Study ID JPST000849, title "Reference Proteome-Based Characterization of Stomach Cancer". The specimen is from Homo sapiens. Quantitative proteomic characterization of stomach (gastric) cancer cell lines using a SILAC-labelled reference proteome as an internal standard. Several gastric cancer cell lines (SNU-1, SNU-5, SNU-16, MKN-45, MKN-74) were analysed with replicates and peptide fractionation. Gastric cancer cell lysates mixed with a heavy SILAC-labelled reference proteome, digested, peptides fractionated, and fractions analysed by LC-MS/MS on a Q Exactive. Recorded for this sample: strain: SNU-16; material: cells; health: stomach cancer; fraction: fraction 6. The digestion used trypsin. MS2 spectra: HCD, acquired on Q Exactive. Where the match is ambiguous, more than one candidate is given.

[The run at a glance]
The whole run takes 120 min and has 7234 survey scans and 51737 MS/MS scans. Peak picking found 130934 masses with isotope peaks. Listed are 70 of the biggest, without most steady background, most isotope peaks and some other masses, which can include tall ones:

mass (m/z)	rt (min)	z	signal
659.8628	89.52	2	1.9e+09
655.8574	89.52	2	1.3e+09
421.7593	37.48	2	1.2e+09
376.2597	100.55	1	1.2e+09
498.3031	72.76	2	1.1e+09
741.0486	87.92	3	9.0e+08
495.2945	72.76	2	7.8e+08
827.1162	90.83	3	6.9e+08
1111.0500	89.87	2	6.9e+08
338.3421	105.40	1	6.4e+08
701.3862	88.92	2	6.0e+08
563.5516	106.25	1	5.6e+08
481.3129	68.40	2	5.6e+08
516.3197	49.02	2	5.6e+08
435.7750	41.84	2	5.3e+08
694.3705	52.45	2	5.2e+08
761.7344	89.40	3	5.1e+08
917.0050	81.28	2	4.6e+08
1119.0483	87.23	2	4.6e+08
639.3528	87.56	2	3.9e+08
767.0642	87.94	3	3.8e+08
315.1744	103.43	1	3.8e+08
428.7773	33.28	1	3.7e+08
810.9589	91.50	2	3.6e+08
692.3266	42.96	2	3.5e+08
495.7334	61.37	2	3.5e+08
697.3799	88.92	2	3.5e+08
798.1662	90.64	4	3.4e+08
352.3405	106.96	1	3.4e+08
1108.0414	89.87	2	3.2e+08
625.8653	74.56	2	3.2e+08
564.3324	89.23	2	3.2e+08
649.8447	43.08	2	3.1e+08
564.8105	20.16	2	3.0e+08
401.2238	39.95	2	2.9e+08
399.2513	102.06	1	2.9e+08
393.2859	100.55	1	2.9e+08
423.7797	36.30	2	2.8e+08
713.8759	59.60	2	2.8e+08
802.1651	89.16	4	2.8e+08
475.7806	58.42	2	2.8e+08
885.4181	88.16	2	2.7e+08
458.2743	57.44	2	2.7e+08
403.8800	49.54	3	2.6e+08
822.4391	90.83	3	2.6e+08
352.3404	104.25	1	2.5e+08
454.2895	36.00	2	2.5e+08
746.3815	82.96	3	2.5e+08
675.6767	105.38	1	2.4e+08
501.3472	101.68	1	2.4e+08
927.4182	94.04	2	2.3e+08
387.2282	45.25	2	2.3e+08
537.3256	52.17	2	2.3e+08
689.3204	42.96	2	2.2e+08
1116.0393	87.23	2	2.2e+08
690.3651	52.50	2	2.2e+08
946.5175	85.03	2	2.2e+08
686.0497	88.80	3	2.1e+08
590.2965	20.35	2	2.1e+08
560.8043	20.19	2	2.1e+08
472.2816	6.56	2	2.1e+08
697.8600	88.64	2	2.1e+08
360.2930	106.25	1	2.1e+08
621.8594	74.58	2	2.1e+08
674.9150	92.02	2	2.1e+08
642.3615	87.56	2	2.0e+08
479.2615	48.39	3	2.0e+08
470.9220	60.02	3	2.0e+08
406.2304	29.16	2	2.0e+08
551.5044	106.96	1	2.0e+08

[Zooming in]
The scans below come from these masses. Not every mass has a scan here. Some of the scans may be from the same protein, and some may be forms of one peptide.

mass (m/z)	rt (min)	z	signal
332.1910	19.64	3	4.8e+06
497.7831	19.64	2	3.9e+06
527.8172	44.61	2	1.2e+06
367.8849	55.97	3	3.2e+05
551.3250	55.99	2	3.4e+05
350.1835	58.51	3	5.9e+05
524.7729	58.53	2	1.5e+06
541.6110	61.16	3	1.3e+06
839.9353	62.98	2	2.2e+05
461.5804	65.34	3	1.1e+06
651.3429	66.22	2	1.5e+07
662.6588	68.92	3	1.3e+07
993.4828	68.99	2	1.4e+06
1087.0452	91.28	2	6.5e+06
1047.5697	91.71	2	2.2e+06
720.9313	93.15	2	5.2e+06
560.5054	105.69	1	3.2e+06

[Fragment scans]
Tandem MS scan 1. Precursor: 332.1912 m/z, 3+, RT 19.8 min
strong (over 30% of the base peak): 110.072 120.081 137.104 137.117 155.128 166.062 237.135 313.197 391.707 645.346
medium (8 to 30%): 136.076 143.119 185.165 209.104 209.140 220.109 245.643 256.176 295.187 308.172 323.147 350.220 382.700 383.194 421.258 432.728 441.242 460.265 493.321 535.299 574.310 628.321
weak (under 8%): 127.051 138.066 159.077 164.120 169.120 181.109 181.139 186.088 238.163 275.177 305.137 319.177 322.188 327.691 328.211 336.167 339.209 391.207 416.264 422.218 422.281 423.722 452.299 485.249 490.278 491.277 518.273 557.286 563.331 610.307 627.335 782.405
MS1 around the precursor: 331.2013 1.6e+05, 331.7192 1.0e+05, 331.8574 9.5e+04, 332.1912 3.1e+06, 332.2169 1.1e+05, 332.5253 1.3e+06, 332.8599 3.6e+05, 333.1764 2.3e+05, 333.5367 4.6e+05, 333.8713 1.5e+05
Leading candidate: LVHANFGTK(+8.01)
How sure: very high, 99%
From: Transferrin receptor protein 1 (TFRC, P02786)
Fragment assignments: 155.128 (y(1)), 256.176 (y(2)), 313.197 (y(3)), 460.265 (y(4)), 574.310 (y(5)), 645.346 (y(6)), 782.405 (y(7)), 391.707 (y(7)^2+), 441.242 (y(8)^2+), 350.220 (b(3)), 421.258 (b(4)), 535.299 (b(5)), 137.117 (y(1)-18), 238.163 (y(2)-18), 295.187 (y(3)-18), 557.286 (y(5)-17), 627.335 (y(6)-18), 628.321 (y(6)-17), 382.700 (y(7)-18^2+), 383.194 (y(7)-17^2+), 432.728 (y(8)-17^2+), 518.273 (b(5)-17), 185.165 (a(2)), 159.077 (internal GT), 181.109 (internal HA-28), 186.088 (internal AN), 209.104 (internal HA), 209.140 (internal VH-28), 237.135 (internal VH), 308.172 (internal VHA), 323.147 (internal HAN), 422.218 (internal VHAN), 110.072 (imm(H)), 120.081 (imm(F))

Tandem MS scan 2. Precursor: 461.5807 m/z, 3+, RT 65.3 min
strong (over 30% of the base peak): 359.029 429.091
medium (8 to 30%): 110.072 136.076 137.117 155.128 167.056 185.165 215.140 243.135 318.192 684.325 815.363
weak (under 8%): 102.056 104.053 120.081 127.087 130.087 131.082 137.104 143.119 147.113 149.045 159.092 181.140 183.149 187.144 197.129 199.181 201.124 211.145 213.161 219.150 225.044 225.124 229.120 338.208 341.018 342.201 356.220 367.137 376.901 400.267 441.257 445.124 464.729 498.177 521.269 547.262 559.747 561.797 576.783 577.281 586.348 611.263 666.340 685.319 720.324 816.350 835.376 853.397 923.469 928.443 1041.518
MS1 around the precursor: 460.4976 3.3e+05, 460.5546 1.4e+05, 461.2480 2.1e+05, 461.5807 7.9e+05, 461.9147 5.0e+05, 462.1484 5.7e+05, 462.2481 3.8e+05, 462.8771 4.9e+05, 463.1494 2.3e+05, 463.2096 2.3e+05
Leading candidate: LVELLMHNDYK(+8.01)
How sure: very high, 99%
From: Importin subunit alpha-5 (KPNA1, P52294) (or a close relative)
Fragment assignments: 155.128 (y(1)), 318.192 (y(2)), 547.262 (y(4)), 684.325 (y(5)), 815.363 (y(6)), 928.443 (y(7)), 464.729 (y(7)^2+), 521.269 (y(8)^2+), 213.161 (b(2)), 342.201 (b(3)), 137.117 (y(1)-18), 576.783 (y(9)-18^2+), 577.281 (y(9)-17^2+), 185.165 (a(2)), 338.208 (internal ELL-18), 356.220 (internal ELL), 367.137 (internal HND), 498.177 (internal MHND), 102.056 (imm(E)), 104.053 (imm(M)), 110.072 (imm(H)), 136.076 (imm(Y))

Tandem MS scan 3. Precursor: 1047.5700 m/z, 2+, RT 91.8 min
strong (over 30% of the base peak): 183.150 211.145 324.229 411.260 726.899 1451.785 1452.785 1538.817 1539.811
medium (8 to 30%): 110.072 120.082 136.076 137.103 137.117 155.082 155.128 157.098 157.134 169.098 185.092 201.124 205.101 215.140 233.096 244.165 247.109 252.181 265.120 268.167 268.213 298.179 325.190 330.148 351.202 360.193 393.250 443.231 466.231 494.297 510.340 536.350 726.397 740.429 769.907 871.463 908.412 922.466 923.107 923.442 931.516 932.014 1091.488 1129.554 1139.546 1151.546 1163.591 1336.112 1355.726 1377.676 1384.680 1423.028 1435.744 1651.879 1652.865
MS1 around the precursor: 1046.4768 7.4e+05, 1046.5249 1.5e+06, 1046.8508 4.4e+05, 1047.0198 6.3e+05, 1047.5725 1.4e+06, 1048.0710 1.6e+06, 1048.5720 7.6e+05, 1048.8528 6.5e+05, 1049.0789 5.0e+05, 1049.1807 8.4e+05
Leading candidate: TMPILSPGNTQTLTELELK(+8.01)
How sure: very high, 99%
From: Nuclear pore complex protein Nup85 (NUP85, Q9BW27)
Fragment assignments: 155.128 (y(1)), 268.213 (y(2)), 510.340 (y(4)), 740.429 (y(6)), 1451.785 (y(13)), 726.397 (y(13)^2+), 1538.817 (y(14)), 769.907 (y(14)^2+), 1651.879 (y(15)), 931.516 (y(17)^2+), 233.096 (b(2)), 330.148 (b(3)), 443.231 (b(4)), 137.117 (y(1)-18), 205.101 (a(2)), 324.229 (internal PIL), 411.260 (internal PILS), 726.899 (y(13)^2+ isotope), 932.014 (y(17)^2+ isotope), 1452.785 (y(13) isotope), 1539.811 (y(14) isotope)

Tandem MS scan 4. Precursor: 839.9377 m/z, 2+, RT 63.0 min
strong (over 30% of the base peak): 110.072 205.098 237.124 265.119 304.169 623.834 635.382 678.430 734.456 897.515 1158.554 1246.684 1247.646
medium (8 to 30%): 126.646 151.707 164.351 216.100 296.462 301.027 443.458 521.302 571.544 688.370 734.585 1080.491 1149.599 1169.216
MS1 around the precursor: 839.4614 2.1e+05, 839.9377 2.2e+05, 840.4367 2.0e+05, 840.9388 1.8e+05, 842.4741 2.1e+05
Leading candidate: GFVEPDHYVVVGAQR(+6.02)
How sure: very high, 99%
From: Transferrin receptor protein 1 (TFRC, P02786)
Fragment assignments: 635.382 (y(6)), 734.456 (y(7)), 897.515 (y(8)), 1149.599 (y(10)), 1246.684 (y(11)), 623.834 (y(11)^2+), 688.370 (y(12)^2+), 205.098 (b(2)), 304.169 (b(3)), 110.072 (imm(H))

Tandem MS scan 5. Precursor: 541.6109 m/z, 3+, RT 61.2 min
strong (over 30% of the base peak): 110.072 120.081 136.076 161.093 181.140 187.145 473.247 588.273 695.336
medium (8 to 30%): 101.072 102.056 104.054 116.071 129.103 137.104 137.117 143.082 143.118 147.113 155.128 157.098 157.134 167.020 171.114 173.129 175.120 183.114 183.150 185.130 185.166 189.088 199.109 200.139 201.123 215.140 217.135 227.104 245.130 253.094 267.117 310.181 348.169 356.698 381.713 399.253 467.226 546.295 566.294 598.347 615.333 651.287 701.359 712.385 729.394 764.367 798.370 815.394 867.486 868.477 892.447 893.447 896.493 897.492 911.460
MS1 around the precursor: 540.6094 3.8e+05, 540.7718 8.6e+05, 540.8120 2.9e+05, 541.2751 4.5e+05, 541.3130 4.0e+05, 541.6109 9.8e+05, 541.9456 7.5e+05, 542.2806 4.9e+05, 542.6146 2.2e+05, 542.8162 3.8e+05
Leading candidate: LTHDVELNLDYER(+6.02)
How sure: very high, 99%
From: Transferrin receptor protein 1 (TFRC, P02786)
Fragment assignments: 181.140 (y(1)), 310.181 (y(2)), 473.247 (y(3)), 588.273 (y(4)), 701.359 (y(5)), 815.394 (y(6)), 215.140 (b(2)), 467.226 (b(4)), 566.294 (b(5)), 695.336 (b(6)), 348.169 (b(6)^2+), 798.370 (y(6)-17), 911.460 (y(7)-17), 187.145 (a(2)), 102.056 (imm(E)), 110.072 (imm(H)), 136.076 (imm(Y))

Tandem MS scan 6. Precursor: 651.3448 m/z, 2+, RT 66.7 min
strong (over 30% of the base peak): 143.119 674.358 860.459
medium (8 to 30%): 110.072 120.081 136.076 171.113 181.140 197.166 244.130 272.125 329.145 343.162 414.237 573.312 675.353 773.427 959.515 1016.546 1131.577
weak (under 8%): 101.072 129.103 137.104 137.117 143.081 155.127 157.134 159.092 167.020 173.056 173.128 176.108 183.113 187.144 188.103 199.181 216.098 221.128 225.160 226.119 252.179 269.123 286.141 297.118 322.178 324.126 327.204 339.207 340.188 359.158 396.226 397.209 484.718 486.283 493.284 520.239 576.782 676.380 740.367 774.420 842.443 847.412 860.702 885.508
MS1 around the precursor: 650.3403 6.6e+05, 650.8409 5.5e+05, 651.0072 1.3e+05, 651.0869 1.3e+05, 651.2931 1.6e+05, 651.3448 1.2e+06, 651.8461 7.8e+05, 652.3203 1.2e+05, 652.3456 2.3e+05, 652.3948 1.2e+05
Leading candidate: GIDGVSVTSFSAR(+6.02)
How sure: very high, 99%
From: NIF3-like protein 1 (NIF3L1, Q9GZT8)
Fragment assignments: 181.140 (y(1)), 252.179 (y(2)), 339.207 (y(3)), 486.283 (y(4)), 573.312 (y(5)), 674.358 (y(6)), 773.427 (y(7)), 860.459 (y(8)), 1016.546 (y(10)), 1131.577 (y(11)), 171.113 (b(2)), 286.141 (b(3)), 343.162 (b(4)), 322.178 (y(3)-17), 842.443 (y(8)-18), 143.119 (a(2)), 173.056 (internal DG), 226.119 (internal GVS-18), 244.130 (internal GVS), 272.125 (internal DGV), 359.158 (internal DGVS), 120.081 (imm(F))

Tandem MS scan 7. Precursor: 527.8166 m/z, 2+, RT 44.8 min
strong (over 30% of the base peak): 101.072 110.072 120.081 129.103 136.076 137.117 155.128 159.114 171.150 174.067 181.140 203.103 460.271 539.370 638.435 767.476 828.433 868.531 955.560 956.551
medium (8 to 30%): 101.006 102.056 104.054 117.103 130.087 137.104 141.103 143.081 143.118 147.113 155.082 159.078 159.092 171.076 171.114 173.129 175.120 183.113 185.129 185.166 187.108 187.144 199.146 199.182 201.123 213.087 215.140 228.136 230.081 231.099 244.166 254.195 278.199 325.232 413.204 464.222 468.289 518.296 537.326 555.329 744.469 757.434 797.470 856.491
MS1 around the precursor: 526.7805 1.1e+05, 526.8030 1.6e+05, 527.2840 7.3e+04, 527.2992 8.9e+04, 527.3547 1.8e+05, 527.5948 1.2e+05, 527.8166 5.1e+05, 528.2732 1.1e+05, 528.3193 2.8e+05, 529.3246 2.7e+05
Leading candidate: VSTEVTLAVK(+8.01)
How sure: very high, 99%
From: Phosphatidylinositol-3-phosphatase SAC1 (SACM1L, Q9NTJ5)
Fragment assignments: 155.128 (y(1)), 254.195 (y(2)), 325.232 (y(3)), 539.370 (y(5)), 638.435 (y(6)), 767.476 (y(7)), 868.531 (y(8)), 955.560 (y(9)), 187.108 (b(2)), 137.117 (y(1)-18), 159.114 (a(2)), 102.056 (imm(E))

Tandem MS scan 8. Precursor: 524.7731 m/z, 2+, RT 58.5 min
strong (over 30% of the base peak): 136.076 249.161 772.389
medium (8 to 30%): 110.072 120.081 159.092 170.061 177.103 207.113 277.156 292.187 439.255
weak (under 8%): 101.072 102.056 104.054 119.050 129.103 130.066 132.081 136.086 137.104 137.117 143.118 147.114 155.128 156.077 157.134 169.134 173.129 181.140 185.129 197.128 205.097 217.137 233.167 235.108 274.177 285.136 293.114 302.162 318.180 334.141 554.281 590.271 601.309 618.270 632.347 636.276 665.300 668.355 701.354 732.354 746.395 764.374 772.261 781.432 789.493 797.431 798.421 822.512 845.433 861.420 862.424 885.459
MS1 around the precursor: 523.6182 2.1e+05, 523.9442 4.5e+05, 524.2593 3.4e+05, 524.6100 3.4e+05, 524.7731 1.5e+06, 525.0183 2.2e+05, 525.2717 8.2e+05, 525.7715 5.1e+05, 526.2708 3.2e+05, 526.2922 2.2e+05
Leading candidate: YIAFDFHK(+8.01)
How sure: very high, 99%
From: Phosphatidylinositol-3-phosphatase SAC1 (SACM1L, Q9NTJ5)
Fragment assignments: 155.128 (y(1)), 292.187 (y(2)), 439.255 (y(3)), 554.281 (y(4)), 701.354 (y(5)), 772.389 (y(6)), 277.156 (b(2)), 137.117 (y(1)-18), 274.177 (y(2)-18), 249.161 (a(2)), 157.134 (internal IA-28), 185.129 (internal IA), 285.136 (internal FH), 334.141 (internal AFD), 110.072 (imm(H)), 120.081 (imm(F)), 136.076 (imm(Y))

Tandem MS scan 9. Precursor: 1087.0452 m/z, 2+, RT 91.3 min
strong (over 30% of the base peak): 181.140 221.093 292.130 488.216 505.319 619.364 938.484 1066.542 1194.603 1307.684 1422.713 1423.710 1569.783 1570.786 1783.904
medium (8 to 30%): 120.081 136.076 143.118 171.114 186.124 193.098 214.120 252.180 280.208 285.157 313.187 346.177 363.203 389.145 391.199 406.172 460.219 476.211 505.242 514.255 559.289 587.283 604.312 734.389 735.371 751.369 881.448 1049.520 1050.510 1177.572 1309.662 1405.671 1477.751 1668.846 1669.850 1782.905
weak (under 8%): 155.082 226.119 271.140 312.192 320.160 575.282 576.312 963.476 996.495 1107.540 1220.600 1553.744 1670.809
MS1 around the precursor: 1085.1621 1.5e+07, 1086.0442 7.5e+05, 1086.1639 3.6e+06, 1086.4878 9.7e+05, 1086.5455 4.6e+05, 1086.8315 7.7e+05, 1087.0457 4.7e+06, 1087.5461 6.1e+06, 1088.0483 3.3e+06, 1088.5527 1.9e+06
Leading candidate: GYAVNVFDIQQGFDNPQVR(+6.02)
How sure: very high, 99%
From: Sterol-4-alpha-carboxylate 3-dehydrogenase, decarboxylating (NSDHL, Q15738)
Fragment assignments: 181.140 (y(1)), 280.208 (y(2)), 505.319 (y(4)), 619.364 (y(5)), 734.389 (y(6)), 938.484 (y(8)), 1066.542 (y(9)), 1194.603 (y(10)), 1307.684 (y(11)), 1422.713 (y(12)), 1569.783 (y(13)), 1668.846 (y(14)), 1782.905 (y(15)), 221.093 (b(2)), 292.130 (b(3)), 391.199 (b(4)), 505.242 (b(5)), 604.312 (b(6)), 1107.540 (b(10)), 1049.520 (y(9)-17), 1177.572 (y(10)-17), 488.216 (b(5)-17), 587.283 (b(6)-17), 193.098 (a(2)), 363.203 (a(4)), 576.312 (a(6)), 143.118 (internal AV-28), 171.114 (internal AV), 186.124 (internal VN-28), 214.120 (internal VN), 226.119 (internal PQ), 285.157 (internal AVN), 313.187 (internal VNV), 120.081 (imm(F)), 136.076 (imm(Y)), 1423.710 (y(12) isotope), 1570.786 (y(13) isotope), 1669.850 (y(14) isotope), 1783.904 (y(15) isotope)

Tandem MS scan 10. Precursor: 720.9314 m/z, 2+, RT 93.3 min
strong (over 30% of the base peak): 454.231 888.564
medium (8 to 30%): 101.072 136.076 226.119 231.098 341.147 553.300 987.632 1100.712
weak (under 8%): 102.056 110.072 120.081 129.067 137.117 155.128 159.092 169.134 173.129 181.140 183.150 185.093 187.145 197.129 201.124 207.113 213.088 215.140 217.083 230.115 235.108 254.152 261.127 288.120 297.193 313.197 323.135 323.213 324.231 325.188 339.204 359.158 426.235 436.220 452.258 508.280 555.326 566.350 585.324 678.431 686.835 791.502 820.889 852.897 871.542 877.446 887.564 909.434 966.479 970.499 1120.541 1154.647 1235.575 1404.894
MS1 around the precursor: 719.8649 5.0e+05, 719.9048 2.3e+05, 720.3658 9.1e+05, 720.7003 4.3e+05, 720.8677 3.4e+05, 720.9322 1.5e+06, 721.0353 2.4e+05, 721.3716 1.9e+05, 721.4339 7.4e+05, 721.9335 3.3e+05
Leading candidate: DPQLVPILIEAAR(+6.02)
How sure: very high, 99%
From: Sterol-4-alpha-carboxylate 3-dehydrogenase, decarboxylating (NSDHL, Q15738)
Fragment assignments: 181.140 (y(1)), 323.213 (y(3)), 452.258 (y(4)), 678.431 (y(6)), 888.564 (y(8)), 987.632 (y(9)), 1100.712 (y(10)), 213.088 (b(2)), 341.147 (b(3)), 454.231 (b(4)), 553.300 (b(5)), 871.542 (y(8)-17), 323.135 (b(3)-18), 436.220 (b(4)-18), 185.093 (a(2)), 426.235 (a(4)), 169.134 (internal VP-28), 197.129 (internal VP), 226.119 (internal PQ), 324.231 (internal PIL), 339.204 (internal PQL), 101.072 (imm(Q)), 102.056 (imm(E))

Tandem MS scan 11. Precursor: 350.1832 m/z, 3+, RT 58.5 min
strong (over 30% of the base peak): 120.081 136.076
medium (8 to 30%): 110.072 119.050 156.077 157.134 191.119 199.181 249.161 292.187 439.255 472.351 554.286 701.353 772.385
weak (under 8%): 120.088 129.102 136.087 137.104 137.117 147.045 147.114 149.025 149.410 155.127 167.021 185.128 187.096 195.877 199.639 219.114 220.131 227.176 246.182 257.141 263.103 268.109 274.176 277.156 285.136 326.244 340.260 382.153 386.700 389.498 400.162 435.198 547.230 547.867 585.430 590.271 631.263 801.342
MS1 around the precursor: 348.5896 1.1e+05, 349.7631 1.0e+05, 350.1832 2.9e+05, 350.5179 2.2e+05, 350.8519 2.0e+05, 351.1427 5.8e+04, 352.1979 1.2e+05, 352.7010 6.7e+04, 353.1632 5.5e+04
Same neutral mass as scan 8, in a different charge state and at about the same time. Recurring here: that scan's b(2), y(1), y(2), y(3), y(4), y(5) and y(6).
Leading candidate: YIAFDFHK(+8.01)
How sure: very high, 99%
From: Phosphatidylinositol-3-phosphatase SAC1 (SACM1L, Q9NTJ5)
Fragment assignments: 155.127 (y(1)), 292.187 (y(2)), 439.255 (y(3)), 220.131 (y(3)^2+), 554.286 (y(4)), 701.353 (y(5)), 772.385 (y(6)), 386.700 (y(6)^2+), 277.156 (b(2)), 137.117 (y(1)-18), 274.176 (y(2)-18), 249.161 (a(2)), 157.134 (internal IA-28), 185.128 (internal IA), 191.119 (internal AF-28), 219.114 (internal AF), 257.141 (internal FH-28), 263.103 (internal FD), 285.136 (internal FH), 400.162 (internal DFH), 547.230 (internal FDFH), 110.072 (imm(H)), 120.081 (imm(F)), 136.076 (imm(Y))

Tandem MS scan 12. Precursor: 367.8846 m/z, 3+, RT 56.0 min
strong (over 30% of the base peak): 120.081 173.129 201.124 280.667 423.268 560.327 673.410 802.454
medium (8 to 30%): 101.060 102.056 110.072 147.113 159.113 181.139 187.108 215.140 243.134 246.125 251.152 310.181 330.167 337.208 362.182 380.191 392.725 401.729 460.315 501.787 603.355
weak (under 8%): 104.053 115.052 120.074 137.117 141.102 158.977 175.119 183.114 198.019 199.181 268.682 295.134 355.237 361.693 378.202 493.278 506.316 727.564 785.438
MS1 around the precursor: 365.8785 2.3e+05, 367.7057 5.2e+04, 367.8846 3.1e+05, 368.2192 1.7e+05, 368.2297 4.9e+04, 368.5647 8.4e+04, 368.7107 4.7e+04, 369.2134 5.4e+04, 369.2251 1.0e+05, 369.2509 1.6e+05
Leading candidate: VSLELHIER(+6.02)
How sure: very high, 99%
From: Nuclear pore complex protein Nup85 (NUP85, Q9BW27)
Fragment assignments: 181.139 (y(1)), 310.181 (y(2)), 423.268 (y(3)), 560.327 (y(4)), 280.667 (y(4)^2+), 673.410 (y(5)), 337.208 (y(5)^2+), 802.454 (y(6)), 401.729 (y(6)^2+), 501.787 (y(8)^2+), 187.108 (b(2)), 392.725 (y(6)-18^2+), 493.278 (y(8)-17^2+), 159.113 (a(2)), 173.129 (internal SL-28), 183.114 (internal SL-18), 201.124 (internal SL), 215.140 (internal LE-28), 243.134 (internal LE), 251.152 (internal LH), 330.167 (internal SLE), 362.182 (internal ELH-18), 380.191 (internal ELH), 102.056 (imm(E)), 110.072 (imm(H))

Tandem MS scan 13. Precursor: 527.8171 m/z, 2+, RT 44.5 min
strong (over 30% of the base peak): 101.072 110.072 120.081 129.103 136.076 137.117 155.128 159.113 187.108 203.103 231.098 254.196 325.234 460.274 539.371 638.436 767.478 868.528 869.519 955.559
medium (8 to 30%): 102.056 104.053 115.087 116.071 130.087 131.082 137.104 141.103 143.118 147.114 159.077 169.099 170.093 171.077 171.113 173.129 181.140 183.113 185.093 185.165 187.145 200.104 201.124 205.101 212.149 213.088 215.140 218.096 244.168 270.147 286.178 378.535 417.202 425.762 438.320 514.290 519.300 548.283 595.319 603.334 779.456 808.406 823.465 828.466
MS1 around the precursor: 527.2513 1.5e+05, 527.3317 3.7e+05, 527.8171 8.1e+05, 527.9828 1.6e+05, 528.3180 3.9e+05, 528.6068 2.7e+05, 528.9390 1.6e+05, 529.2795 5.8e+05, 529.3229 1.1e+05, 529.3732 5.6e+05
Same precursor as scan 7 and at about the same time. Recurring here: that scan's y(1), y(2), y(3), y(5), y(6), y(7), y(8) and y(9).
Leading candidate: VSTEVTLAVK(+8.01)
How sure: very high, 99%
From: Phosphatidylinositol-3-phosphatase SAC1 (SACM1L, Q9NTJ5)
Fragment assignments: 155.128 (y(1)), 254.196 (y(2)), 325.234 (y(3)), 438.320 (y(4)), 539.371 (y(5)), 638.436 (y(6)), 767.478 (y(7)), 868.528 (y(8)), 955.559 (y(9)), 187.108 (b(2)), 417.202 (b(4)), 137.117 (y(1)-18), 425.762 (y(8)-18^2+), 169.099 (b(2)-18), 270.147 (b(3)-18), 159.113 (a(2)), 519.300 (p-17^2+), 143.118 (internal AV-28), 171.113 (internal AV), 173.129 (internal VT-28), 183.113 (internal VT-18), 187.145 (internal TL-28), 201.124 (internal VT), 203.103 (internal TE-28), 213.088 (internal TE-18), 215.140 (internal TL), 231.098 (internal TE), 286.178 (internal TLA), 102.056 (imm(E))

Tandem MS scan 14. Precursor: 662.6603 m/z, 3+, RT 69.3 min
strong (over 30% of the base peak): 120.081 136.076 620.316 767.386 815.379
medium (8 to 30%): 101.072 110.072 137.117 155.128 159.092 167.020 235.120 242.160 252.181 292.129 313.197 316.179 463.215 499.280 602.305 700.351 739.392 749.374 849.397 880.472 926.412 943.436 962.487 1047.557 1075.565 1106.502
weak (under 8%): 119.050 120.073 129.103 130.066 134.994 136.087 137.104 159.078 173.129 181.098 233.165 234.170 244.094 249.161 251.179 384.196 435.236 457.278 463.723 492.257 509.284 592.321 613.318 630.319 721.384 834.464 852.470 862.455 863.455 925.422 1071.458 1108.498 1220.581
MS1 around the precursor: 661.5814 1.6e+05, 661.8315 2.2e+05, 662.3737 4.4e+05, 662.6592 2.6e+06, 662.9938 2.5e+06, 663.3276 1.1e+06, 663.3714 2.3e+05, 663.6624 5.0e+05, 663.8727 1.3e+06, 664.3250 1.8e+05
Leading candidate: HPVTGQFLYQDSNWASK(+8.01)
How sure: very high, 99%
From: Transferrin receptor protein 1 (TFRC, P02786)
Fragment assignments: 155.128 (y(1)), 242.160 (y(2)), 313.197 (y(3)), 499.280 (y(4)), 613.318 (y(5)), 700.351 (y(6)), 815.379 (y(7)), 943.436 (y(8)), 1106.502 (y(9)), 235.120 (b(2)), 435.236 (b(4)), 492.257 (b(5)), 620.316 (b(6)), 767.386 (b(7)), 384.196 (b(7)^2+), 880.472 (b(8)), 137.117 (y(1)-18), 925.422 (y(8)-18), 926.412 (y(8)-17), 463.215 (y(8)-18^2+), 316.179 (b(3)-18), 602.305 (b(6)-18), 749.374 (b(7)-18), 862.455 (b(8)-18), 592.321 (a(6)), 739.392 (a(7)), 852.470 (a(8)), 159.078 (internal TG), 244.094 (internal QD), 292.129 (internal YQ), 101.072 (imm(Q)), 110.072 (imm(H)), 120.081 (imm(F)), 136.076 (imm(Y)), 159.092 (imm(W)), 863.455 (b(8)-18 isotope)

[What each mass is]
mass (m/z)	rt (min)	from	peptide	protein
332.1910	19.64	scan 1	LVHANFGTK(+8.01)	TFRC
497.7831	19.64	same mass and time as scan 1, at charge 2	LVHANFGTK(+8.01)	TFRC
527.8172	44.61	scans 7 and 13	VSTEVTLAVK(+8.01)	SACM1L
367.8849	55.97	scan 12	VSLELHIER(+6.02)	NUP85
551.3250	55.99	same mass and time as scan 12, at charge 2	VSLELHIER(+6.02)	NUP85
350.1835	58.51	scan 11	YIAFDFHK(+8.01)	SACM1L
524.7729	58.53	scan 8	YIAFDFHK(+8.01)	SACM1L
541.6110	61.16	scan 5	LTHDVELNLDYER(+6.02)	TFRC
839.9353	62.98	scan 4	GFVEPDHYVVVGAQR(+6.02)	TFRC
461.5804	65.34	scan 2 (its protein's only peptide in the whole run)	LVELLMHNDYK(+8.01)	KPNA1 (or a close relative) (rests on one peptide)
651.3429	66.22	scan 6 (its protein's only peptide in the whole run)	GIDGVSVTSFSAR(+6.02)	NIF3L1 (rests on one peptide)
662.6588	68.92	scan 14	HPVTGQFLYQDSNWASK(+8.01)	TFRC
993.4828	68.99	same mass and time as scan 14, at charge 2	HPVTGQFLYQDSNWASK(+8.01)	TFRC
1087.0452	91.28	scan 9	GYAVNVFDIQQGFDNPQVR(+6.02)	NSDHL
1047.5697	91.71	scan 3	TMPILSPGNTQTLTELELK(+8.01)	NUP85
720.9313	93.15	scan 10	DPQLVPILIEAAR(+6.02)	NSDHL
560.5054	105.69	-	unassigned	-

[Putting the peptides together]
- Scans 1, 4, 5 and 14: 4 peptides of Transferrin receptor protein 1 (TFRC, P02786). These scans cover residues 232-240, 395-409, 515-531 and 601-613 of its 760 residues.
- Scans 3 and 12: 2 peptides of Nuclear pore complex protein Nup85 (NUP85, Q9BW27). These scans cover residues 239-257 and 433-441 of its 656 residues.
- Scans 7, 8, 11 and 13: 2 peptides of Phosphatidylinositol-3-phosphatase SAC1 (SACM1L, Q9NTJ5). These scans cover residues 36-45 and 335-342 of its 587 residues.
- Scans 9 and 10: 2 peptides of Sterol-4-alpha-carboxylate 3-dehydrogenase, decarboxylating (NSDHL, Q15738). These scans cover residues 61-79 and 208-220 of its 373 residues.